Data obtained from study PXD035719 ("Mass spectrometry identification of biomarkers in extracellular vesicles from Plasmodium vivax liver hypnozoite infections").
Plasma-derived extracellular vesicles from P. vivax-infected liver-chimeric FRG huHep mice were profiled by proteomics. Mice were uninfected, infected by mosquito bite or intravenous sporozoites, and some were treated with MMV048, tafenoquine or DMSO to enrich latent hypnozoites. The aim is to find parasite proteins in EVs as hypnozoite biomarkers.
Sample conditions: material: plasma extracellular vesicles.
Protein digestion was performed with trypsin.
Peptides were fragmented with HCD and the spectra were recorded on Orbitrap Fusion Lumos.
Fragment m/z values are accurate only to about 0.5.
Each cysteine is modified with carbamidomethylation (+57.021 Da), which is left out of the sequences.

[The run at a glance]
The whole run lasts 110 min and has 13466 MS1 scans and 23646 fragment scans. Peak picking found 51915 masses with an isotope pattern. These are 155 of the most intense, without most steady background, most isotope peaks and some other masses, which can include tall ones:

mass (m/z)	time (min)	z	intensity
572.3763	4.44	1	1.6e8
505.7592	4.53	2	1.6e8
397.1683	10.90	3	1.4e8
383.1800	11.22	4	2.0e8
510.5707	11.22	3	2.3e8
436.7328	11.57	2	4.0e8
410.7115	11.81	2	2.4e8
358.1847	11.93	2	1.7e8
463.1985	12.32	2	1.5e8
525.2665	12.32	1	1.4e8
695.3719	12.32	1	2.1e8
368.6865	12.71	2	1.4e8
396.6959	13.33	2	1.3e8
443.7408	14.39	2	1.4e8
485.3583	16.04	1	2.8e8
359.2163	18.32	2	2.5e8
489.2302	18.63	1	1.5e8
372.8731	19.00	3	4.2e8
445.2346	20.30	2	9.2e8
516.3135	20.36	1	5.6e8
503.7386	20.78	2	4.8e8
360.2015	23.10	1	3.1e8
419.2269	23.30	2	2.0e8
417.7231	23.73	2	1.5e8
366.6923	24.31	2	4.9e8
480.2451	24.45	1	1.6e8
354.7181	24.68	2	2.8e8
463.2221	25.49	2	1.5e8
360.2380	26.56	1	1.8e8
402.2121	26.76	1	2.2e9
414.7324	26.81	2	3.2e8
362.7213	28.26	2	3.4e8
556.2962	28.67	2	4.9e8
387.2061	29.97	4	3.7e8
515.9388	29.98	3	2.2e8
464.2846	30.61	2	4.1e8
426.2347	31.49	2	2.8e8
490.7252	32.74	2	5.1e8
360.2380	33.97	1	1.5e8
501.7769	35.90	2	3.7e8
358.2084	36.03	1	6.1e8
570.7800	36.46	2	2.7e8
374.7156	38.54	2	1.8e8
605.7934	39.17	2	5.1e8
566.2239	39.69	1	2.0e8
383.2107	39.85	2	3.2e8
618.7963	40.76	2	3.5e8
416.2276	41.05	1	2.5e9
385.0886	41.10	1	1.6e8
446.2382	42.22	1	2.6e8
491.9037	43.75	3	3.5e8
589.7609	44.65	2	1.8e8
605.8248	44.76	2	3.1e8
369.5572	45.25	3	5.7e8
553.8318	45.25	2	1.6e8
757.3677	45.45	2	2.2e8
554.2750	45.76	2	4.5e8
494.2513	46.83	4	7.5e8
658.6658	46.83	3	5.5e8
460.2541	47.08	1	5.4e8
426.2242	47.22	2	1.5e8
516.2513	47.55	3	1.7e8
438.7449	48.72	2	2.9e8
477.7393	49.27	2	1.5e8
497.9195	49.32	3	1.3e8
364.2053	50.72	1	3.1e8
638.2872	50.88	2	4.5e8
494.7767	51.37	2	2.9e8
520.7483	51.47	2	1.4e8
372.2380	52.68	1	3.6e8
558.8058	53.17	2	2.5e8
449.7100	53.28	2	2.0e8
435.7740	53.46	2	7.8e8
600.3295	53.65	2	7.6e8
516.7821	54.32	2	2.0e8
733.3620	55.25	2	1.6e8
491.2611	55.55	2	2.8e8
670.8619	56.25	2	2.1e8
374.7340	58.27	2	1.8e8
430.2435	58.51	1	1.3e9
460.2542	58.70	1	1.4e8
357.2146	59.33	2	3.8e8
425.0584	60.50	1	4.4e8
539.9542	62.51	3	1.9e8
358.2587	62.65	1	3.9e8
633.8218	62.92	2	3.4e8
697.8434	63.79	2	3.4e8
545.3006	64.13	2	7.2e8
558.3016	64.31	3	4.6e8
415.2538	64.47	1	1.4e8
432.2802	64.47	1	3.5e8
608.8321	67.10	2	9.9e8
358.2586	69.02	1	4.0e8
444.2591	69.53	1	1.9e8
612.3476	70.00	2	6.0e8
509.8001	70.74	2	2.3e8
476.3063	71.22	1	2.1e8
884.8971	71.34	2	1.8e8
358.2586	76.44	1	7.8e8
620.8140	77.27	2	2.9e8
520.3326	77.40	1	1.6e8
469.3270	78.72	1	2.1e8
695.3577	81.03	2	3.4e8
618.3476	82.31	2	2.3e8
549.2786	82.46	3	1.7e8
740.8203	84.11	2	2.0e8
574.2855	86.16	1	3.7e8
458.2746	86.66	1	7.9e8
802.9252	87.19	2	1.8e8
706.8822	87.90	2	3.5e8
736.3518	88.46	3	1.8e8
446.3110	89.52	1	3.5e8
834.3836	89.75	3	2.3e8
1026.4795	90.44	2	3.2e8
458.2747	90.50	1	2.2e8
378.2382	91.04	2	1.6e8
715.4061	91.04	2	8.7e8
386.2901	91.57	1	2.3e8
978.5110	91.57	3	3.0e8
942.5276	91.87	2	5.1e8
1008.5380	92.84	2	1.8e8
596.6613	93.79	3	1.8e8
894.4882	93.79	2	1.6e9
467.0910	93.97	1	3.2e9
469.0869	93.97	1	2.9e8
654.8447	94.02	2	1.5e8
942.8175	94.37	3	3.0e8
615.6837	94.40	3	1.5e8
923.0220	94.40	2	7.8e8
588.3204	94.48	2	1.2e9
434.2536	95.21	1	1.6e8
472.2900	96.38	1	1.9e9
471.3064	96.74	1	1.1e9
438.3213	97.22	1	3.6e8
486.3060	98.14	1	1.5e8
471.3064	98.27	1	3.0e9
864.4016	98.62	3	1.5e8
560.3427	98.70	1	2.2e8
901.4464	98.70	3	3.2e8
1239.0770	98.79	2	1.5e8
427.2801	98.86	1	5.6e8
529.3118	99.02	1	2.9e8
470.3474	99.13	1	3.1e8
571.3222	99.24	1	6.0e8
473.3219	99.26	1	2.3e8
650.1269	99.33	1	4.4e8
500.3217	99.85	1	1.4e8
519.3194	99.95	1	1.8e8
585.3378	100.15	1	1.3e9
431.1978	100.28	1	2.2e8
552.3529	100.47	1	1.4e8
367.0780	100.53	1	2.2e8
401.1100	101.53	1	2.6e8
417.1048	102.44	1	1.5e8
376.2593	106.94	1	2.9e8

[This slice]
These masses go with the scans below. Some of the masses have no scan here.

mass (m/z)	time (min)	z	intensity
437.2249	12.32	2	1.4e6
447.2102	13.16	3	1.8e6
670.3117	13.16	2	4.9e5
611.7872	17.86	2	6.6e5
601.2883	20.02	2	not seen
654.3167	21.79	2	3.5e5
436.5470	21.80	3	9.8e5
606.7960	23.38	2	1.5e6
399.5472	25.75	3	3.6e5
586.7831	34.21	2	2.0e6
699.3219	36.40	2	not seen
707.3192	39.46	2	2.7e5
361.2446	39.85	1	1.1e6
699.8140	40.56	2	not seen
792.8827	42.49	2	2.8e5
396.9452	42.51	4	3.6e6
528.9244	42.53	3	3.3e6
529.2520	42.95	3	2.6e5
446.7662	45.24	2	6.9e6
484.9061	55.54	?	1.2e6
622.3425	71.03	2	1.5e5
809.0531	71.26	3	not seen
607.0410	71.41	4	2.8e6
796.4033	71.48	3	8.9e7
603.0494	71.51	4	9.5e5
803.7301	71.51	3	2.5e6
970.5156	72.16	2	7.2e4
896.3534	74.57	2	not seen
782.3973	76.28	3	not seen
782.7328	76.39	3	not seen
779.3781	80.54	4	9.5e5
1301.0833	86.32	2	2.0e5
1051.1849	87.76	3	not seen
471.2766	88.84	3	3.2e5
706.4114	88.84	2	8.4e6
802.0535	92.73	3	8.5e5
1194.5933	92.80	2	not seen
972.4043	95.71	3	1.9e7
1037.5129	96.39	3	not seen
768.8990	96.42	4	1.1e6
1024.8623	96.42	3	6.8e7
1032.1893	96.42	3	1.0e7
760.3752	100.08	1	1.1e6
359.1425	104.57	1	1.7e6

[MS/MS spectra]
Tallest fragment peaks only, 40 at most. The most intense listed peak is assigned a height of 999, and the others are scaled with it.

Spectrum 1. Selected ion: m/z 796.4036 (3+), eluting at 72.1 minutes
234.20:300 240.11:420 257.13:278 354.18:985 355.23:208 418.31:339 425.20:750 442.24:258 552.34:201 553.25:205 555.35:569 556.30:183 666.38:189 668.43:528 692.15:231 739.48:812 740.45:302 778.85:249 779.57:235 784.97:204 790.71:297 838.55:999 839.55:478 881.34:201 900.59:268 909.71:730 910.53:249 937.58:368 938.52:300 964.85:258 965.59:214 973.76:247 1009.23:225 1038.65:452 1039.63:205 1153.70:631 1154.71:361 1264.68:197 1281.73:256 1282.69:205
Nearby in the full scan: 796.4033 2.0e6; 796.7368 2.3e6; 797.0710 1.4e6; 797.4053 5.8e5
Best hit: QQNAQGGFSSTQDTVVALHALSK [0.99]
Assignments: y2 (234.20) | b2-NH3 (240.11) | b2 (257.13) | b3-NH3 (354.18) | b3-NH3 13C (355.23) | y4 (418.31) | b4-NH3 (425.20) | b4 (442.24) | b5-H2O (552.34) | b5-NH3 (553.25) | y5 (555.35) | y5 13C (556.30) | b13-H2O²⁺ or b7-H2O (666.38) | y6 (668.43) | y13²⁺ (692.15) | y7 (739.48) | y7 13C (740.45) | y15²⁺ (778.85) | prec-H2O³⁺ (790.71) | y8 (838.55) | y8 13C (839.55) | y17²⁺ (881.34) | y18-H2O²⁺ (900.59) | y18²⁺ (909.71) | y9 (937.58) | y19²⁺ (973.76) | y20²⁺ (1009.23) | y10 (1038.65) | y10 13C (1039.63) | y11 (1153.70) | y11 13C (1154.71) | y12-NH3 (1264.68) | y12 (1281.73) | y12 13C (1282.69)

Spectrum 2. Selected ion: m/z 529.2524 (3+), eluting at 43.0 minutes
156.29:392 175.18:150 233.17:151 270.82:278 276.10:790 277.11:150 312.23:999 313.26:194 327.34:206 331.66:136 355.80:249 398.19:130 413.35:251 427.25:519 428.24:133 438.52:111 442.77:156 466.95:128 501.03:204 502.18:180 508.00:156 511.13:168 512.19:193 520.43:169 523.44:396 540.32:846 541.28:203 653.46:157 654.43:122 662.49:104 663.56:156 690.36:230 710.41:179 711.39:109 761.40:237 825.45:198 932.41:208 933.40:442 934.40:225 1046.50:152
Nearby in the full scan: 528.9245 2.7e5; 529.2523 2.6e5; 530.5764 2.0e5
Best hit: M(ox)LHEYAN(deam)GLLDHR [0.95]
Assignments: y1 (175.18) | a2 (233.17) | y4²⁺ (270.82) | y7³⁺ (276.10) | y2 (312.23) | y5²⁺ (327.34) | y6²⁺ (355.80) | b3 (398.19) | y7²⁺ (413.35) | y3 (427.25) | y3 13C (428.24) | y11³⁺ (442.77) | prec-H2O³⁺ (523.44) | y4 (540.32) | y4 13C (541.28) | y5 (653.46) | y11²⁺ (663.56) | b5 (690.36) | y6 (710.41) | y6 13C (711.39) | b6 (761.40) | y7 (825.45) | b8 (933.40) | b8 13C (934.40) | b9 (1046.50)

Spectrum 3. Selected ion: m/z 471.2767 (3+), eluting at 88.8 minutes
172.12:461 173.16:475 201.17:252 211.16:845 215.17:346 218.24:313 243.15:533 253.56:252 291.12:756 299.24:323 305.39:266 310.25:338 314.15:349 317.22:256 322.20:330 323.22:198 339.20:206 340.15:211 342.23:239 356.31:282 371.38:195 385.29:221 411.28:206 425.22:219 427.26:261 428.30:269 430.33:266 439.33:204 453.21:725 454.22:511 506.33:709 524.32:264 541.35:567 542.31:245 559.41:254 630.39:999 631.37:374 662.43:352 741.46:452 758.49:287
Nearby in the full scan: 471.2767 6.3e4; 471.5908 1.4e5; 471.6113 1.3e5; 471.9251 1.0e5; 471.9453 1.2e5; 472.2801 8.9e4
Best hit: LELANIQAELVAK [0.99]
Assignments: y2-NH3 (201.17) | a2 (215.17) | y2 (218.24) | b2 (243.15) | y3-H2O (299.24) | y3 (317.22) | b3 (356.31) | b4 or b8²⁺ (427.26) | y4 (430.33) | b5-NH3 (524.32) | b5 (541.35) | y5 (559.41) | y6 (630.39) | y6 13C (631.37) | y7 (758.49)

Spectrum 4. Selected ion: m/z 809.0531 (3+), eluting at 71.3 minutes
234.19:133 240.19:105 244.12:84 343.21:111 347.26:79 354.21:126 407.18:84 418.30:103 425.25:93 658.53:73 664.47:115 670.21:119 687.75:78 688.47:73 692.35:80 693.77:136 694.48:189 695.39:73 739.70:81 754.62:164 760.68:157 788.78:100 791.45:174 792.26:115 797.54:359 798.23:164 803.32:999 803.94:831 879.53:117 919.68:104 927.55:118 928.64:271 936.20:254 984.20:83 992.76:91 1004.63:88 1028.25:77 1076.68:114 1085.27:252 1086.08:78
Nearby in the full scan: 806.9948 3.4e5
Best hit: QQNAQGGFSSTQDTVVALHALSK plus a calcium ion in place of two protons (+37.947 Da), site not determined [0.40]
Assignments: y2 (234.19) | b2-NH3 (240.19) | a3 (343.21) | y3 (347.26) | b3-NH3 (354.21) | y4 (418.30) | b4-NH3 (425.25) | b13²⁺ (694.48) | y7 (739.70) | y14²⁺ (754.62) | y15²⁺ (797.54) | prec-H2O³⁺ (803.32) | b17²⁺ (879.53) | y18-H2O²⁺ or y9-H2O (919.68) | y18²⁺ (928.64) | b18²⁺ (936.20) | y19²⁺ (992.76) | b19²⁺ (1004.63) | y20²⁺ (1028.25) | y21²⁺ (1085.27)

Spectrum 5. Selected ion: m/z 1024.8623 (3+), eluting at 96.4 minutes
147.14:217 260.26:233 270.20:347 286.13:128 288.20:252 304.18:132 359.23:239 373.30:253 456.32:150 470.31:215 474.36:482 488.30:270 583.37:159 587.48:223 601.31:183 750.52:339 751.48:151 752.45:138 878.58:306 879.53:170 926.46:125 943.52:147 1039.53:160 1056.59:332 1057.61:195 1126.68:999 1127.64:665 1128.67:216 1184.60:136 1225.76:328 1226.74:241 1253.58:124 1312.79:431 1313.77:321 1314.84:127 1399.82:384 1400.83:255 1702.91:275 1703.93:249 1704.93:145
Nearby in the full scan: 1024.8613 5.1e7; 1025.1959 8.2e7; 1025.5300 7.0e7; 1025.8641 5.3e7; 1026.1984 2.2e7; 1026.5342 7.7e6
Best hit: SSIAELNNNIQSVSDTSSVTFQYLTLLK [0.99]
Assignments: y1 (147.14) | y2 (260.26) | b3-H2O (270.20) | b3 (288.20) | b4 (359.23) | y3 (373.30) | y4-H2O (456.32) | b5-H2O (470.31) | y4 (474.36) | b5 (488.30) | b6-H2O (583.37) | y5 (587.48) | b6 (601.31) | y6 (750.52) | y6 13C (751.48) | y7 (878.58) | y7 13C (879.53) | b9-NH3 (926.46) | b9 (943.52) | b10-NH3 (1039.53) | b10 (1056.59) | b10 13C (1057.61) | y9 (1126.68) | y9 13C (1127.64) | b11 (1184.60) | y10 (1225.76) | y10 13C (1226.74) | b12-H2O (1253.58) | y11 (1312.79) | y11 13C (1313.77) | y12 (1399.82) | y12 13C (1400.83) | y15 (1702.91) | y15 13C (1703.93)

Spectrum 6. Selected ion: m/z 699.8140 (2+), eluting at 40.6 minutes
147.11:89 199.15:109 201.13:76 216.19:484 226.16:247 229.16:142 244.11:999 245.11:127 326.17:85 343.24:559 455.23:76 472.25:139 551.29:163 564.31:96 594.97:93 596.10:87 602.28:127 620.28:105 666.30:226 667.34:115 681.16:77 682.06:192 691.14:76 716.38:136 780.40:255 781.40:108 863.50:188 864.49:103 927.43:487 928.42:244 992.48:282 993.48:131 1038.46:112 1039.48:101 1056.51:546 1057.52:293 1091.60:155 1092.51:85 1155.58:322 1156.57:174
Best hit: NEVEFNN(deam)GM(ox)TVK [0.98]
Assignments: y1 (147.11) | a2 (216.19) | b2-H2O (226.16) | y2-NH3 (229.16) | b2 (244.11) | b3-NH3 (326.17) | b3 (343.24) | b4-NH3 (455.23) | b4 (472.25) | y5 (551.29) | b5-NH3 (602.28) | y6 (666.30) | y6 13C (667.34) | b6-NH3 (716.38) | y7 (780.40) | y7 13C (781.40) | y8 (927.43) | y8 13C (928.42) | y9-H2O (1038.46) | y9 (1056.51) | y9 13C (1057.52) | y10 (1155.58) | y10 13C (1156.57)

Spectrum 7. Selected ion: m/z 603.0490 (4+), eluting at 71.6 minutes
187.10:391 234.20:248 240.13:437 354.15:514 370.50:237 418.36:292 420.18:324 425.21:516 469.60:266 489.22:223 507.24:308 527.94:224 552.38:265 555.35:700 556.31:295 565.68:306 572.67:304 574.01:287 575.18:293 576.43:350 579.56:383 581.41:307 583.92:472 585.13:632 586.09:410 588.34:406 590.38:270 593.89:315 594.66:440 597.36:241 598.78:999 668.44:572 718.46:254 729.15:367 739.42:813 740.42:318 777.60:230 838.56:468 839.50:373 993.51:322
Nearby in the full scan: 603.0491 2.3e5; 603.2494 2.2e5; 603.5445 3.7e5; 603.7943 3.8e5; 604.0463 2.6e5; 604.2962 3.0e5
Compared with scan 1, this peptide measures about 21.98 Da heavier. Shared peaks include that scan's y2, y4, y5, y6, y7 and y8.
Best hit: QQNAQGGFSSTQDTVVALHALSK with a sodium ion in place of a proton (+21.982 Da) (unlocalised) [0.90]
Assignments: y2 (234.20) | y7²⁺ (370.50) | y4 (418.36) | y9²⁺ (469.60) | b5-H2O (552.38) | y5 (555.35) | y5 13C (556.31) | y11²⁺ (588.34) | prec-H2O⁴⁺ (598.78) | y6 (668.44) | y21³⁺ (718.46) | y7 (739.42) | y7 13C (740.42) | b15-H2O²⁺ (777.60) | y8 (838.56)

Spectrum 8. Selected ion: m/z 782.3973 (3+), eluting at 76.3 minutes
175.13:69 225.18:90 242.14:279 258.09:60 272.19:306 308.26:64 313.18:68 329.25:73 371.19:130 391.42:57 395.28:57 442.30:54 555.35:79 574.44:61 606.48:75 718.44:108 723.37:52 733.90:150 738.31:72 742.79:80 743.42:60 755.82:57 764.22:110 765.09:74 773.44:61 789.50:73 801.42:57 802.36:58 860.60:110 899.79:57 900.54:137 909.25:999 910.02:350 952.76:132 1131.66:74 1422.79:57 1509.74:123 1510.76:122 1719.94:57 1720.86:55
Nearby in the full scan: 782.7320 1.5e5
Best hit: IQEASPPISGSFDVQAYGHTLK [0.99]
Assignments: b2-NH3 (225.18) | b2 (242.14) | b3 (371.19) | y7²⁺ (395.28) | b4 (442.30) | y5 (555.35) | y17³⁺ (606.48) | y6 (718.44) | b7 (723.37) | y7 (789.50) | y16²⁺ (860.60) | y17²⁺ (909.25) | y18²⁺ (952.76) | y10 (1131.66) | y13 (1422.79) | y14 (1509.74) | y14 13C (1510.76) | y16 (1719.94) | y16 13C (1720.86)

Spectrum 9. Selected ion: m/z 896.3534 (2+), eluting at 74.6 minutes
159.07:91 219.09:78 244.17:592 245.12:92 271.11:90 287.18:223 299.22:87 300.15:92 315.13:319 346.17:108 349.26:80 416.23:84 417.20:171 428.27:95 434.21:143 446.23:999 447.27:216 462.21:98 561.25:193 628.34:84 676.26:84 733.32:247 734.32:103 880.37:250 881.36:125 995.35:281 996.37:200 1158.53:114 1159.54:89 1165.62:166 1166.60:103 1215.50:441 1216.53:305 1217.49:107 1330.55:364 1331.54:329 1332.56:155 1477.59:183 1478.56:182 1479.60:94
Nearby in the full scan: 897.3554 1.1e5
Best hit: AGDAFDGYDFGDDPSDK [0.99]
Assignments: b3 (244.17) | a4 (287.18) | b4 (315.13) | y3 (349.26) | y4-H2O (428.27) | a5 (434.21) | y4 (446.23) | y4 13C (447.27) | b5 (462.21) | y5 (561.25) | y6 (676.26) | y7 (733.32) | y7 13C (734.32) | y8 (880.37) | y8 13C (881.36) | y9 (995.35) | y9 13C (996.37) | y10 (1158.53) | y10 13C (1159.54) | y11 (1215.50) | y11 13C (1216.53) | y12 (1330.55) | y12 13C (1331.54) | y13 (1477.59) | y13 13C (1478.56)

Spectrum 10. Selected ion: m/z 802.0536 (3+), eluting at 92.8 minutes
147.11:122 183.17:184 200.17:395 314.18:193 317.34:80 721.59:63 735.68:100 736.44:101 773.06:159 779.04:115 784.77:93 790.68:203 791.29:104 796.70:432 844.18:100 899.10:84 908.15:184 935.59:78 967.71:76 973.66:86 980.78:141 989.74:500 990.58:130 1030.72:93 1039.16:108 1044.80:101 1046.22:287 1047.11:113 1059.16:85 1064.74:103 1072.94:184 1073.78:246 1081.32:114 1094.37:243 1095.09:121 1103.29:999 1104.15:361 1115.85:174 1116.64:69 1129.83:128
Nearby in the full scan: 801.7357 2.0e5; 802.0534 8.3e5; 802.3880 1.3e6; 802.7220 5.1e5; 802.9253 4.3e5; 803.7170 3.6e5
Best hit: not identified

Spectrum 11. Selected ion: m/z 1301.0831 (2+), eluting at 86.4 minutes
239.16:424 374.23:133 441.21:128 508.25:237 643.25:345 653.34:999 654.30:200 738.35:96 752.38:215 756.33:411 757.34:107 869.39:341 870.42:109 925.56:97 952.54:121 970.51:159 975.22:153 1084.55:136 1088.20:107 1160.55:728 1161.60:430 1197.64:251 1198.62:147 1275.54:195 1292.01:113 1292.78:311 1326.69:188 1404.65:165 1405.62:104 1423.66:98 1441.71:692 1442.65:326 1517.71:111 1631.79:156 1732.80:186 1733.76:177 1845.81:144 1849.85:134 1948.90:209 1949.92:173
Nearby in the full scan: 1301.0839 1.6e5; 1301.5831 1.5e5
Best hit: THSDSDILTNIEDPSSHVPEFSSS [0.99]
Assignments: b2 (239.16) | b4 (441.21) | b6 (643.25) | y6 (653.34) | y6 13C (654.30) | b7-H2O (738.35) | y7 (752.38) | b7 (756.33) | b7 13C (757.34) | b8 (869.39) | b8 13C (870.42) | b17²⁺ (925.56) | b9-H2O (952.54) | b9 (970.51) | b18²⁺ (975.22) | b10 (1084.55) | b20²⁺ (1088.20) | y11 (1160.55) | y11 13C (1161.60) | b11 (1197.64) | b11 13C (1198.62) | y12 (1275.54) | prec-H2O²⁺ (1292.01) | b12 (1326.69) | y13 (1404.65) | y13 13C (1405.62) | b13-H2O (1423.66) | b13 (1441.71) | b13 13C (1442.65) | y14 (1517.71) | y15 (1631.79) | y16 (1732.80) | y16 13C (1733.76) | y17 (1845.81) | b17 (1849.85) | b18 (1948.90) | b18 13C (1949.92)

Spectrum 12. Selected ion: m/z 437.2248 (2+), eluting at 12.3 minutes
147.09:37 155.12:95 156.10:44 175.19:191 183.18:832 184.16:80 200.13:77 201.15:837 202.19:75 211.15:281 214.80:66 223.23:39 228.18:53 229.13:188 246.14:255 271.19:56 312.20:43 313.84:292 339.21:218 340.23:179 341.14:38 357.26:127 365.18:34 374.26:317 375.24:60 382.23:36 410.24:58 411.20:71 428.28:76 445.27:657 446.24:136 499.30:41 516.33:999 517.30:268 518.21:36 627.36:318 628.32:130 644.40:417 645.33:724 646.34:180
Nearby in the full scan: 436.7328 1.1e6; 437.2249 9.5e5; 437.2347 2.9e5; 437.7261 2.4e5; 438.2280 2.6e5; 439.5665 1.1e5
Best hit: EVQAAQ(deam)AR [0.55]; else EVQ(deam)AAQAR [0.45]
Localization is not certain.
Assignments (first sequence): y1 (175.19) | a2 (201.15) | b2-H2O (211.15) | y2-H2O (228.18) | b2 (229.13) | y2 (246.14) | b3-H2O (339.21) | b3 or y3-H2O (357.26) | y3 (375.24) | b4-H2O (410.24) | b4-NH3 (411.20) | y4 (446.24) | b5 (499.30) | y5 (517.30) | y5 13C (518.21) | y6 (645.33) | y6 13C (646.34)

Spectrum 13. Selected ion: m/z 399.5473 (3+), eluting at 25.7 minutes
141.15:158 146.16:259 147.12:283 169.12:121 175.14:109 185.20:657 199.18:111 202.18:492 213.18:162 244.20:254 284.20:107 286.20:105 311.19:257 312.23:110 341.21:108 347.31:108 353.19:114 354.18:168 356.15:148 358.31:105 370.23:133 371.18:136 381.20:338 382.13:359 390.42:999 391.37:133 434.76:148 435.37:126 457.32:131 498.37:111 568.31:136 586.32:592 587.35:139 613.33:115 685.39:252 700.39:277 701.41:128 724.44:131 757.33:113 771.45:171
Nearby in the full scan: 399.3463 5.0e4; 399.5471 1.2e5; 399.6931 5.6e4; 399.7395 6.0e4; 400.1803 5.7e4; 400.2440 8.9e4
Best hit: QSLPASDTHLK [0.90]
Assignments: y1 (147.12) | b3-H2O (311.19) | y8²⁺ (434.76) | y4 (498.37) | y5 (613.33) | y6 (700.39) | y6 13C (701.41) | y7 (771.45)

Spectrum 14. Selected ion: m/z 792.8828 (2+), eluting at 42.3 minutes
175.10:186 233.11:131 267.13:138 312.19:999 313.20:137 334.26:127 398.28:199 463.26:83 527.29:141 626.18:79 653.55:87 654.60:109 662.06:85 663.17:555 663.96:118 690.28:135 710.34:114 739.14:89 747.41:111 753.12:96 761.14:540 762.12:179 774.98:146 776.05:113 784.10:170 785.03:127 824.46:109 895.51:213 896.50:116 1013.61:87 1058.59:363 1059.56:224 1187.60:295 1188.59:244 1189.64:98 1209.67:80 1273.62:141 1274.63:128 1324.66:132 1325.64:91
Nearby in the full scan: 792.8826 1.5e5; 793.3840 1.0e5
Relative to scan 2, this peptide measures about 0.98 Da lighter. Recurring here: scan 2's b3, b5, y1, y2, y6 and y11²⁺.
Best hit: M(ox)LHEYANGLLDHR [0.99]
Assignments: y1 (175.10) | a2 (233.11) | y2 (312.19) | b3 (398.28) | b4 (527.29) | y11²⁺ (663.17) | b5 (690.28) | y6 (710.34) | prec-H2O²⁺ (784.10) | y7 (824.46) | y8 (895.51) | y8 13C (896.50) | y9 (1058.59) | y9 13C (1059.56) | y10 (1187.60) | y10 13C (1188.59) | b11 (1273.62) | b11 13C (1274.63) | y11 (1324.66) | y11 13C (1325.64)

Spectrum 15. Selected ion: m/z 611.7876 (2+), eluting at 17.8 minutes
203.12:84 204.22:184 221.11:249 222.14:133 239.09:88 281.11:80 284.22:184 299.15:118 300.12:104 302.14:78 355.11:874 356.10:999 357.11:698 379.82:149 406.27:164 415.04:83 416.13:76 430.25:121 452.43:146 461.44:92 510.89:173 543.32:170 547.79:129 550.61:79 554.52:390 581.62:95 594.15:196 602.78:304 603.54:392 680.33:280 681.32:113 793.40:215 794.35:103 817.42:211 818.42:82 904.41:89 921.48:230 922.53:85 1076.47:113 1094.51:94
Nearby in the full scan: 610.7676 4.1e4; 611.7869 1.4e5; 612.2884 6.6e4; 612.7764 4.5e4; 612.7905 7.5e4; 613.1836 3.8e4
Best hit: DSVQIHDTTGK with a sodium ion in place of a proton (+21.982 Da) (unlocalised) [0.90]
Assignments: b2 (203.12) | y2 (204.22) | b3-H2O (284.22) | b3 (302.14) | y4 (406.27) | b4 (430.25) | y8-H2O²⁺ (452.43) | y8²⁺ (461.44) | y9²⁺ (510.89) | y5 or b5 (543.32) | y10²⁺ (554.52) | prec-H2O²⁺ (602.78) | y6 or b6 (680.33) | y7 (793.40) | y7 13C (794.35) | b7 (817.42) | b7 13C (818.42) | y8-NH3 (904.41) | y8 (921.48) | y8 13C (922.53) | b10 (1076.47)

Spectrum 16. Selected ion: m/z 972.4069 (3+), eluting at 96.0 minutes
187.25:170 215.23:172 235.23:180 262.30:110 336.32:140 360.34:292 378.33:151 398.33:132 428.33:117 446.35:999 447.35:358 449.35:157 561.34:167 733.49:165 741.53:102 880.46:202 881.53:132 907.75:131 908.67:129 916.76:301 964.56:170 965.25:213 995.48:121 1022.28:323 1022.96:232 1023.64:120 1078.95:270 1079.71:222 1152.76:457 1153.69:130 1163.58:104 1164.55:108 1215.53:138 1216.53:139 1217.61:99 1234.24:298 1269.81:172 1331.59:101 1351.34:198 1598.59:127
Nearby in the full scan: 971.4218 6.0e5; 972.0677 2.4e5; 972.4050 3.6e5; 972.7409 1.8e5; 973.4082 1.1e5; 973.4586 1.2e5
Best hit: not identified

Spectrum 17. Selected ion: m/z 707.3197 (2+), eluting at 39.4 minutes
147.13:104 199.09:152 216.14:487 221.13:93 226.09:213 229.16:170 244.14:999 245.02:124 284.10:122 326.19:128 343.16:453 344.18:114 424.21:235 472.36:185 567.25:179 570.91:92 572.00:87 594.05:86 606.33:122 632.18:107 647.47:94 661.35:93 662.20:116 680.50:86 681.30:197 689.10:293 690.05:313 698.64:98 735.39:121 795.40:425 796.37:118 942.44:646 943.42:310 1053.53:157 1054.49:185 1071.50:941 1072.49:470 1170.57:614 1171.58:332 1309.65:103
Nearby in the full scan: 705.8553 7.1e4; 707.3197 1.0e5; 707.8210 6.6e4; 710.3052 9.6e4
Compared with scan 6, this peptide measures about 15.01 Da heavier. Shared peaks include that scan's b2, b3, b4 and y1. Moved by the same mass: that scan's y6 to 681.30, y7 to 795.40, y8 to 942.44, y9 to 1071.50, y10 to 1170.57.
Best hit: NEVEFNNGM(diox)TVK [0.85]
Assignments: y1 (147.13) | a2 (216.14) | b2-H2O (226.09) | y2-NH3 (229.16) | b2 (244.14) | b3-NH3 (326.19) | b3 (343.16) | b4 (472.36) | y5 (567.25) | y6 (681.30) | prec-H2O²⁺ (698.64) | y7 (795.40) | y7 13C (796.37) | y8 (942.44) | y8 13C (943.42) | y9-H2O (1053.53) | y9-NH3 (1054.49) | y9 (1071.50) | y9 13C (1072.49) | y10 (1170.57) | y10 13C (1171.58)

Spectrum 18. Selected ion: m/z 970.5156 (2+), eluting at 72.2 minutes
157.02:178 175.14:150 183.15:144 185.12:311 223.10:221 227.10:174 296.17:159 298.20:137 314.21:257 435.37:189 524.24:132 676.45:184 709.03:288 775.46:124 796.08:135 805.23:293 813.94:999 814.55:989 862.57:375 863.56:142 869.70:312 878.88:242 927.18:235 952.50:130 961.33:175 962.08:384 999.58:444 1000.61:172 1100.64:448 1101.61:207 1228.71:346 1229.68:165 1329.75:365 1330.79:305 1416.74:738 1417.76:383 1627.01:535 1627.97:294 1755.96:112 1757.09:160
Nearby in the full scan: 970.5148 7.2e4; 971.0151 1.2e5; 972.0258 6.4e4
Best hit: SPEPISTQTHSVQILFR [0.99]
Assignments: a2 or y1-H2O (157.02) | y1 (175.14) | b2 (185.12) | b3-H2O (296.17) | b3 (314.21) | y3 (435.37) | b5 (524.24) | y5 (676.45) | y12²⁺ (709.03) | y6 (775.46) | y14-H2O²⁺ (805.23) | y14²⁺ (813.94) | y7 (862.57) | y7 13C (863.56) | y15-H2O²⁺ (869.70) | y15²⁺ (878.88) | y16²⁺ (927.18) | prec-H2O²⁺ (961.33) | y8 (999.58) | y8 13C (1000.61) | y9 (1100.64) | y9 13C (1101.61) | y10 (1228.71) | y10 13C (1229.68) | y11 (1329.75) | y11 13C (1330.79) | y12 (1416.74) | y12 13C (1417.76) | y14 (1627.01) | y14 13C (1627.97) | y15 (1755.96)

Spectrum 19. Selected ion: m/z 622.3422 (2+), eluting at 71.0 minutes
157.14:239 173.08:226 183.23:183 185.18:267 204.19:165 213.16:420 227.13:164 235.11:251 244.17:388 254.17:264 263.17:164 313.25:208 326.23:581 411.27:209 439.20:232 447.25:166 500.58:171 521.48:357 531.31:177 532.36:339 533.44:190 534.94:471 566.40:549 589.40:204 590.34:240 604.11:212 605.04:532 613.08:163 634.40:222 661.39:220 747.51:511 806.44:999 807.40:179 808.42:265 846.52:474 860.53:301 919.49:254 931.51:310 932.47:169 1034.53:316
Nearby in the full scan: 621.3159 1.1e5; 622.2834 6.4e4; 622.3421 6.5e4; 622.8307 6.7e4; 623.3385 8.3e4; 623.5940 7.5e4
Best hit: ALQASALAAWGGK [0.70]
Assignments: a2 (157.14) | b2 (185.18) | y2 (204.19) | b3 (313.25) | y4 (447.25) | y6 (589.40) | y9 (860.53) | y10 (931.51) | y10 13C (932.47)

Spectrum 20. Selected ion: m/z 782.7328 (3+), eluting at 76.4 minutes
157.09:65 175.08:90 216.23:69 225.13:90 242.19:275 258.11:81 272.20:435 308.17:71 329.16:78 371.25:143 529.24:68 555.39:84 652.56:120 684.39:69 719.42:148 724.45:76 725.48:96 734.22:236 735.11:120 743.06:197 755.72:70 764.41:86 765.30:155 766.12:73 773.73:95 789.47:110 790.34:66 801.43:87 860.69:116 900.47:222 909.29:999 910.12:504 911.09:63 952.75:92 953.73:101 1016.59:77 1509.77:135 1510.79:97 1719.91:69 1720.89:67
Best hit: IQEASPPISGSFDVQAYGHTLK picked at isotope +1 [0.90]
Assignments: b2-NH3 (225.13) | b2 (242.19) | b3 (371.25) | b5 (529.24) | y5 (555.39) | y14²⁺ (755.72) | y7 (789.47) | y7 13C (790.34) | y16²⁺ (860.69) | y17²⁺ (909.29) | y18²⁺ (952.75) | y9 (1016.59) | y14 (1509.77) | y14 13C (1510.79) | y16 (1719.91) | y16 13C (1720.89)

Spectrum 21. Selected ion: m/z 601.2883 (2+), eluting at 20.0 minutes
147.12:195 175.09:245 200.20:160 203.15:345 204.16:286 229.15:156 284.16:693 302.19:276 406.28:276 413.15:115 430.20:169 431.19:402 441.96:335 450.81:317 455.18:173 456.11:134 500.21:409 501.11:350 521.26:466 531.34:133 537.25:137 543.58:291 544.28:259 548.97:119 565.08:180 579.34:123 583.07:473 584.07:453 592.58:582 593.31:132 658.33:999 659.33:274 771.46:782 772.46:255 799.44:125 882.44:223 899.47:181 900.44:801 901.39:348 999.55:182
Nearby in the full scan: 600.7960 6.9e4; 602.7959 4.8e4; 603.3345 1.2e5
Compared with scan 15, the neutral mass is about 21.00 Da lighter. Recurring here: scan 15's b2, b3, y2 and y4. Shifted by that mass, divided by the ion's charge: that scan's y8 to 900.44, y8²⁺ to 450.81.
Best hit: DSVQ(deam)IHDTTGK [0.99]
Assignments: y1 (147.12) | a2 (175.09) | b2 (203.15) | y2 (204.16) | b3-H2O (284.16) | b3 (302.19) | y4 (406.28) | b4-H2O (413.15) | b4 (431.19) | y8²⁺ (450.81) | y9²⁺ or b9²⁺ (500.21) | y5 (521.26) | b5 (544.28) | prec-H2O²⁺ (592.58) | y6 (658.33) | y6 13C (659.33) | y7 (771.46) | y7 13C (772.46) | y8-H2O (882.44) | y8 (900.44) | y8 13C (901.39) | y9 (999.55)

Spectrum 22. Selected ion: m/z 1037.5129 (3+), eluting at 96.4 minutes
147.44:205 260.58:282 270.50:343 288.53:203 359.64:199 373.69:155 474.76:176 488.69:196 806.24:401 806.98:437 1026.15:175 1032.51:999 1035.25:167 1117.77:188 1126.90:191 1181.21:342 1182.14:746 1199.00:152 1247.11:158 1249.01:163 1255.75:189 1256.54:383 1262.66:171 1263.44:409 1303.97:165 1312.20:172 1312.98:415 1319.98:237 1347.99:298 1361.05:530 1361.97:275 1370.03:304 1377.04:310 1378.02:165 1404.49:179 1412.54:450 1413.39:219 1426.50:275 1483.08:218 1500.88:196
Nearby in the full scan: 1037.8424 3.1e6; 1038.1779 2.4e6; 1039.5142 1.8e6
Best hit: SSIAELNNNIQSVSDTSSVTFQYLTLLK + a calcium ion in place of two protons (+37.947 Da) (site open) [0.40]
Assignments: y1 (147.44) | y2 (260.58) | b3-H2O (270.50) | b3 (288.53) | b4 (359.64) | y3 (373.69) | y4 (474.76) | b5 (488.69) | b15²⁺ (806.24) | y9 (1126.90) | b22²⁺ (1181.21) | y21²⁺ (1199.00) | y22²⁺ (1255.75) | b23²⁺ (1262.66) | y11 (1312.98) | b25-H2O²⁺ (1361.05) | b25²⁺ (1370.03) | y24²⁺ (1377.04) | y25²⁺ (1412.54) | b26²⁺ (1426.50) | b27²⁺ or y13-H2O (1483.08) | y13 (1500.88)

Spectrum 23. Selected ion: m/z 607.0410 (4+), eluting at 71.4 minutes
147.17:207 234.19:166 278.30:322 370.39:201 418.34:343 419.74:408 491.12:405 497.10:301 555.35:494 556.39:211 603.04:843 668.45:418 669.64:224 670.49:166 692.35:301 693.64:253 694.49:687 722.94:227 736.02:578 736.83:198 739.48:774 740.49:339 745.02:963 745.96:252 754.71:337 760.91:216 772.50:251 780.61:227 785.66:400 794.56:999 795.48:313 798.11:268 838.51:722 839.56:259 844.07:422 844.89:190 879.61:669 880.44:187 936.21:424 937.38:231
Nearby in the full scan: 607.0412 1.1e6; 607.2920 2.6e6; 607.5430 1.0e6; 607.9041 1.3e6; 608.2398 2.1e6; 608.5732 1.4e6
Best hit: QQNAQGGFSSTQDTVVALHALSK with a calcium ion in place of two protons (+37.947 Da) (unlocalised) [0.40]
Assignments: y1 (147.17) | y2 (234.19) | y5²⁺ (278.30) | y7²⁺ (370.39) | y4 (418.34) | y5 (555.35) | y5 13C (556.39) | y6 (668.45) | y6 13C (669.64) | b13²⁺ (694.49) | b14-H2O²⁺ (736.02) | y7 (739.48) | y7 13C (740.49) | b14²⁺ (745.02) | y14²⁺ (754.71) | b15²⁺ (794.56) | y15²⁺ (798.11) | y8 (838.51) | y8 13C (839.56) | b16²⁺ (844.07) | b17²⁺ (879.61) | b18²⁺ (936.21)

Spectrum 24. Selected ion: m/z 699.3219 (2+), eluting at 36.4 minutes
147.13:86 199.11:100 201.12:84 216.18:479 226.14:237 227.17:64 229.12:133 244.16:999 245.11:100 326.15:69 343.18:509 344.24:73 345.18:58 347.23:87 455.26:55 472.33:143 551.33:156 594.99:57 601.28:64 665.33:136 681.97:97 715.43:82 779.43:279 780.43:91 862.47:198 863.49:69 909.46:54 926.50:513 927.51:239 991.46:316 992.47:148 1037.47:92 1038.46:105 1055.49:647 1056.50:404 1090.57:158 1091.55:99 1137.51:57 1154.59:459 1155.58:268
Against scan 6, the neutral mass is about 0.98 Da lighter. The peaks in common include scan 6's b2, b3, b4, y1 and y5.
Best hit: NEVEFNNGM(ox)TVK [0.99]
Assignments: y1 (147.13) | a2 (216.18) | b2-H2O (226.14) | y2-NH3 (229.12) | b2 (244.16) | b3-NH3 (326.15) | b3 (343.18) | y3 (347.23) | b4-NH3 (455.26) | b4 (472.33) | y5 (551.33) | b5-H2O (601.28) | y6 (665.33) | b6-H2O (715.43) | y7 (779.43) | y7 13C (780.43) | y8-NH3 (909.46) | y8 (926.50) | y8 13C (927.51) | y9-H2O (1037.47) | y9-NH3 (1038.46) | y9 (1055.49) | y9 13C (1056.50) | y10-NH3 (1137.51) | y10 (1154.59) | y10 13C (1155.58)

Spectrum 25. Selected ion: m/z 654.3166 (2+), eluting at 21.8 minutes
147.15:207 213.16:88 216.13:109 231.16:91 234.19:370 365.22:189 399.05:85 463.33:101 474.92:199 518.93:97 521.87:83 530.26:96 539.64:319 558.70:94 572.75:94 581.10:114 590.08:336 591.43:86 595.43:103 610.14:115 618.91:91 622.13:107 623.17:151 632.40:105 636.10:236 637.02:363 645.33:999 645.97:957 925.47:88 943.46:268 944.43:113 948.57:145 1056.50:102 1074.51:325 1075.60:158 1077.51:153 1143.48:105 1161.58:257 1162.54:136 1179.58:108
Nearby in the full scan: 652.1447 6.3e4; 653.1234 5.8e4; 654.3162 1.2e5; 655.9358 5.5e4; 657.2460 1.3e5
Best hit: ETEGLRQEMSK [0.99]
Assignments: y1 (147.15) | b2-H2O (213.16) | y2-H2O (216.13) | b2 (231.16) | y2 (234.19) | y3 (365.22) | y8²⁺ (474.92) | b5 (530.26) | y9²⁺ (539.64) | y10²⁺ (590.08) | prec-H2O²⁺ (645.33) | b8-H2O (925.47) | b8 (943.46) | b8 13C (944.43) | y8 (948.57) | b9-H2O (1056.50) | b9 (1074.51) | b9 13C (1075.60) | y9 (1077.51) | b10-H2O (1143.48) | b10 (1161.58) | b10 13C (1162.54)

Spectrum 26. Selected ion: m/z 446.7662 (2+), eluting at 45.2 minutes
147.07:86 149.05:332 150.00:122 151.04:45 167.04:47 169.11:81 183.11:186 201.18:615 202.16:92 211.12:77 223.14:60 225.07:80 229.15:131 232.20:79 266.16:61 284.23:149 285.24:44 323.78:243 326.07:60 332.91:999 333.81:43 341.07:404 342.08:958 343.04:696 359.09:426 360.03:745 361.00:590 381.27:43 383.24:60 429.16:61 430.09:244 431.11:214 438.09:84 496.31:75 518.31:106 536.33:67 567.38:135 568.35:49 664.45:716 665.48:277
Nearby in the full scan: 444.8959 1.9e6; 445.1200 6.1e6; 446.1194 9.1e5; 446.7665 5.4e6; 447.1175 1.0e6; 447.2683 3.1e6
Best hit: EVPALVHK [0.99]
Assignments: y1 (147.07) | a2 (201.18) | b2-H2O (211.12) | b2 (229.15) | y2-H2O (266.16) | y2 (284.23) | b3 (326.07) | y6²⁺ (332.91) | y3 (383.24) | prec-H2O²⁺ (438.09) | y4 (496.31) | y5 (567.38) | y5 13C (568.35) | y6 (664.45) | y6 13C (665.48)

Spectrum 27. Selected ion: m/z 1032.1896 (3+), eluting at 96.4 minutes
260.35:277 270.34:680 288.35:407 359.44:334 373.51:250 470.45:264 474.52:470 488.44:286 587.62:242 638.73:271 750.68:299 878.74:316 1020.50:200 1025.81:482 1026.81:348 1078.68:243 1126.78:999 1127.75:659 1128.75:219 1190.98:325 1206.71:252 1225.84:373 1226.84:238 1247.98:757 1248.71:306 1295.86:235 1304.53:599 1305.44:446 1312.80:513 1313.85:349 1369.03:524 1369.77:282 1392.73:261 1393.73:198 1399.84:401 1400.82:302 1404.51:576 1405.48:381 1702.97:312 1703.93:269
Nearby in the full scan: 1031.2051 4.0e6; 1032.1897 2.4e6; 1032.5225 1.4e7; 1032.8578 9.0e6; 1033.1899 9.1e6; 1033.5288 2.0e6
Best hit: none found

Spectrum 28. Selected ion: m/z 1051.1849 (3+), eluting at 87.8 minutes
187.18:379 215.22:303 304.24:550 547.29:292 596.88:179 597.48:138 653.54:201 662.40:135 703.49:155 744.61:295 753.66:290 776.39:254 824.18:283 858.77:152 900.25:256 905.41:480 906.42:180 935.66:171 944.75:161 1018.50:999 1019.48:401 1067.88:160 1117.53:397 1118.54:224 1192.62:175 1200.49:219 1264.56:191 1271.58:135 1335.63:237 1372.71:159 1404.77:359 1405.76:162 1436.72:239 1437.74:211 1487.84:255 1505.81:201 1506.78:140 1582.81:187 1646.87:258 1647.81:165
Best hit: TILQM(ox)SLDHHIVTPLTAM(ox)VIENDAGDER [0.99]
Assignments: a2 (187.18) | b2 (215.22) | y2 (304.24) | y5 (547.29) | b10²⁺ (596.88) | b11²⁺ (653.54) | y6 or a6 (662.40) | b13²⁺ (753.66) | y7 (776.39) | y15²⁺ (824.18) | b15²⁺ (858.77) | b16-H2O²⁺ (900.25) | y8 (905.41) | y8 13C (906.42) | b17-H2O²⁺ (935.66) | b17²⁺ (944.75) | y9 (1018.50) | y9 13C (1019.48) | b19²⁺ (1067.88) | y10 (1117.53) | y10 13C (1118.54) | b10 (1192.62) | y11 (1264.56) | y12 (1335.63) | b12 (1404.77) | b12 13C (1405.76) | y13 (1436.72) | y13 13C (1437.74) | b13-H2O (1487.84) | b13 (1505.81) | b13 13C (1506.78) | y15 (1646.87) | y15 13C (1647.81)

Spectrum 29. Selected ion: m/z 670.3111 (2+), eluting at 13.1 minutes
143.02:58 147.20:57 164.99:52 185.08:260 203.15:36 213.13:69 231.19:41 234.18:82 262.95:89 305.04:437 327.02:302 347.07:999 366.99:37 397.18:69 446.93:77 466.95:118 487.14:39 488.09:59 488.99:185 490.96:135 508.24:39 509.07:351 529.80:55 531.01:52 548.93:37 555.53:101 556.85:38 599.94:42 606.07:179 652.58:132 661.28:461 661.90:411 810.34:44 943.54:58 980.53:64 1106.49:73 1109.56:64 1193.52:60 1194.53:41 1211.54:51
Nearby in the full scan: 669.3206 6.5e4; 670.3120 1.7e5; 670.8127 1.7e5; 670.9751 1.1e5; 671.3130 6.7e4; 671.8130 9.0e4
Against scan 25, the neutral mass is about 31.99 Da heavier. Shared peaks include scan 25's b2, b8, y1 and y2. Moved by the same mass, divided by the ion's charge: scan 25's b9 to 1106.49, b10 to 1193.52, y3 to 397.18, y8 to 980.53, y8²⁺ to 490.96.
Best hit: ETEGLRQEM(diox)SK [0.90]
Assignments: y1 (147.20) | a2 (203.15) | b2-H2O (213.13) | b2 (231.19) | y2 (234.18) | y3 (397.18) | y8²⁺ (490.96) | y4-H2O (508.24) | y9²⁺ (555.53) | y10²⁺ (606.07) | prec-H2O²⁺ (661.28) | y6 (810.34) | b8 (943.54) | y8 (980.53) | b9 (1106.49) | y9 (1109.56) | b10 (1193.52) | b10 13C (1194.53)

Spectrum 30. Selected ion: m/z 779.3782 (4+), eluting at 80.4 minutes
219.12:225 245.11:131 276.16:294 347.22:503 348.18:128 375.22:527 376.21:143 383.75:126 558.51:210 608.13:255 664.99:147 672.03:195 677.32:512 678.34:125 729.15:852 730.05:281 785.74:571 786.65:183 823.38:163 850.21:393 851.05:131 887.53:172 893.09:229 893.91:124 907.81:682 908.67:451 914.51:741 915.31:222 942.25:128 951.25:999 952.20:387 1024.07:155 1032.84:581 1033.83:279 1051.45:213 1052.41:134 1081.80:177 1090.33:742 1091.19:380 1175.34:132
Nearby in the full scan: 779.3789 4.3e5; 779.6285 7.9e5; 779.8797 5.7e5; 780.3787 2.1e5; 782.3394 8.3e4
Best hit: AMGVPM(diox)M(ox)GLDYSDEINQVVEVRETVRK [0.35]; else AM(diox)GVPM(ox)MGLDYSDEINQVVEVRETVRK [0.25]; else AM(diox)GVPMM(ox)GLDYSDEINQVVEVRETVRK [0.25]
Localization is not certain.
Assignments (first sequence): b7²⁺ (383.75) | y9²⁺ (558.51) | y10²⁺ or b11²⁺ (608.13) | y11²⁺ (672.03) | y12²⁺ (729.15) | y13²⁺ (785.74) | b8 (823.38) | y14²⁺ (850.21) | y7 (887.53) | y15²⁺ (907.81) | y16²⁺ or b17²⁺ (951.25) | y17²⁺ (1032.84) | b10 (1051.45) | b10 13C (1052.41) | y18²⁺ (1090.33) | y20²⁺ (1175.34)

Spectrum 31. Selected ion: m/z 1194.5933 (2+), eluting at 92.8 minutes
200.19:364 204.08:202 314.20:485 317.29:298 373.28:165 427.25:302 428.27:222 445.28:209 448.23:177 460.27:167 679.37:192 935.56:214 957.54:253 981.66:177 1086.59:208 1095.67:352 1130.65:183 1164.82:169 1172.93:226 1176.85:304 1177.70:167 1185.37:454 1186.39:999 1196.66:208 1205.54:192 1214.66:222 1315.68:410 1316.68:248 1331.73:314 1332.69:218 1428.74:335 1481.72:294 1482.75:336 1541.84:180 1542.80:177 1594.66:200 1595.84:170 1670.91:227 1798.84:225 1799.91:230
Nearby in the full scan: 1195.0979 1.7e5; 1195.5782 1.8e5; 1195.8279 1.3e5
Best hit: AQNLYQELLTQEGQASFQGLK and a sodium ion in place of a proton (+21.982 Da), position not fixed by the fragments [0.90]
Assignments: b2 (200.19) | b3 (314.20) | y3 (317.29) | b4 (427.25) | y4 (445.28) | y6 (679.37) | y9 (935.56) | y17²⁺ (981.66) | y10 (1086.59) | prec-H2O²⁺ (1185.37) | y11-H2O (1196.66) | y11 (1214.66) | y12 (1315.68) | y12 13C (1316.68) | y13 (1428.74) | a13 (1482.75) | y14 (1541.84) | y14 13C (1542.80) | y15 (1670.91) | y16 (1798.84) | y16 13C (1799.91)

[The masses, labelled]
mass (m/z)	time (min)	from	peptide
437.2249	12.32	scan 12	EVQAAQ(deam)AR (site uncertain)
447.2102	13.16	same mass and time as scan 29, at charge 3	ETEGLRQEM(diox)SK
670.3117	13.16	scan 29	ETEGLRQEM(diox)SK
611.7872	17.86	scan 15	DSVQIHDTTGK, carrying a sodium ion in place of a proton (+21.982 Da) at an undetermined site
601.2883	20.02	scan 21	DSVQ(deam)IHDTTGK
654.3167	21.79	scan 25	ETEGLRQEMSK
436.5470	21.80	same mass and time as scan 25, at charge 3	ETEGLRQEMSK
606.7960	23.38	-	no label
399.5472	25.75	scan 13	QSLPASDTHLK
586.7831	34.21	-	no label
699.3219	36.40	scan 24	NEVEFNNGM(ox)TVK
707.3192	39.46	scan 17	NEVEFNNGM(diox)TVK
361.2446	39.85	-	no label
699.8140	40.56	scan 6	NEVEFNN(deam)GM(ox)TVK
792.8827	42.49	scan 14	M(ox)LHEYANGLLDHR
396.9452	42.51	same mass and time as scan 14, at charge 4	M(ox)LHEYANGLLDHR
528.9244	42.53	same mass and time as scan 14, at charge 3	M(ox)LHEYANGLLDHR
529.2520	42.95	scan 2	M(ox)LHEYAN(deam)GLLDHR
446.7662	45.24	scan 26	EVPALVHK
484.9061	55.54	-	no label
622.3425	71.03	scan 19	ALQASALAAWGGK (uncertain)
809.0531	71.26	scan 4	QQNAQGGFSSTQDTVVALHALSK plus a calcium ion in place of two protons (+37.947 Da), site not determined (only a guess)
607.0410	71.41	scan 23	QQNAQGGFSSTQDTVVALHALSK and a calcium ion in place of two protons (+37.947 Da), position not fixed by the fragments (only a guess)
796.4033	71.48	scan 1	QQNAQGGFSSTQDTVVALHALSK
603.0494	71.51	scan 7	QQNAQGGFSSTQDTVVALHALSK and a sodium ion in place of a proton (+21.982 Da), position not fixed by the fragments
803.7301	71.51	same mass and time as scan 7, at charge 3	QQNAQGGFSSTQDTVVALHALSK plus a sodium ion in place of a proton (+21.982 Da), site not determined
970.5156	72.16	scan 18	SPEPISTQTHSVQILFR
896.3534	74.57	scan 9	AGDAFDGYDFGDDPSDK
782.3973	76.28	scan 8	IQEASPPISGSFDVQAYGHTLK
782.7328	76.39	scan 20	IQEASPPISGSFDVQAYGHTLK picked at isotope +1
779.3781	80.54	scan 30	AMGVPM(diox)M(ox)GLDYSDEINQVVEVRETVRK (site uncertain)
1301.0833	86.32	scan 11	THSDSDILTNIEDPSSHVPEFSSS
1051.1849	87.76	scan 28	TILQM(ox)SLDHHIVTPLTAM(ox)VIENDAGDER
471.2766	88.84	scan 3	LELANIQAELVAK
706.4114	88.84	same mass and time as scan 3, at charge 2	LELANIQAELVAK
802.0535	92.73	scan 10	no label
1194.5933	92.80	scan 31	AQNLYQELLTQEGQASFQGLK, carrying a sodium ion in place of a proton (+21.982 Da) at an undetermined site
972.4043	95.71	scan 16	no label
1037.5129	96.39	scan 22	SSIAELNNNIQSVSDTSSVTFQYLTLLK + a calcium ion in place of two protons (+37.947 Da) (site open) (only a guess)
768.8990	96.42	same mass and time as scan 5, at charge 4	SSIAELNNNIQSVSDTSSVTFQYLTLLK
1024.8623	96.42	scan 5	SSIAELNNNIQSVSDTSSVTFQYLTLLK
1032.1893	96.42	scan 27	no label
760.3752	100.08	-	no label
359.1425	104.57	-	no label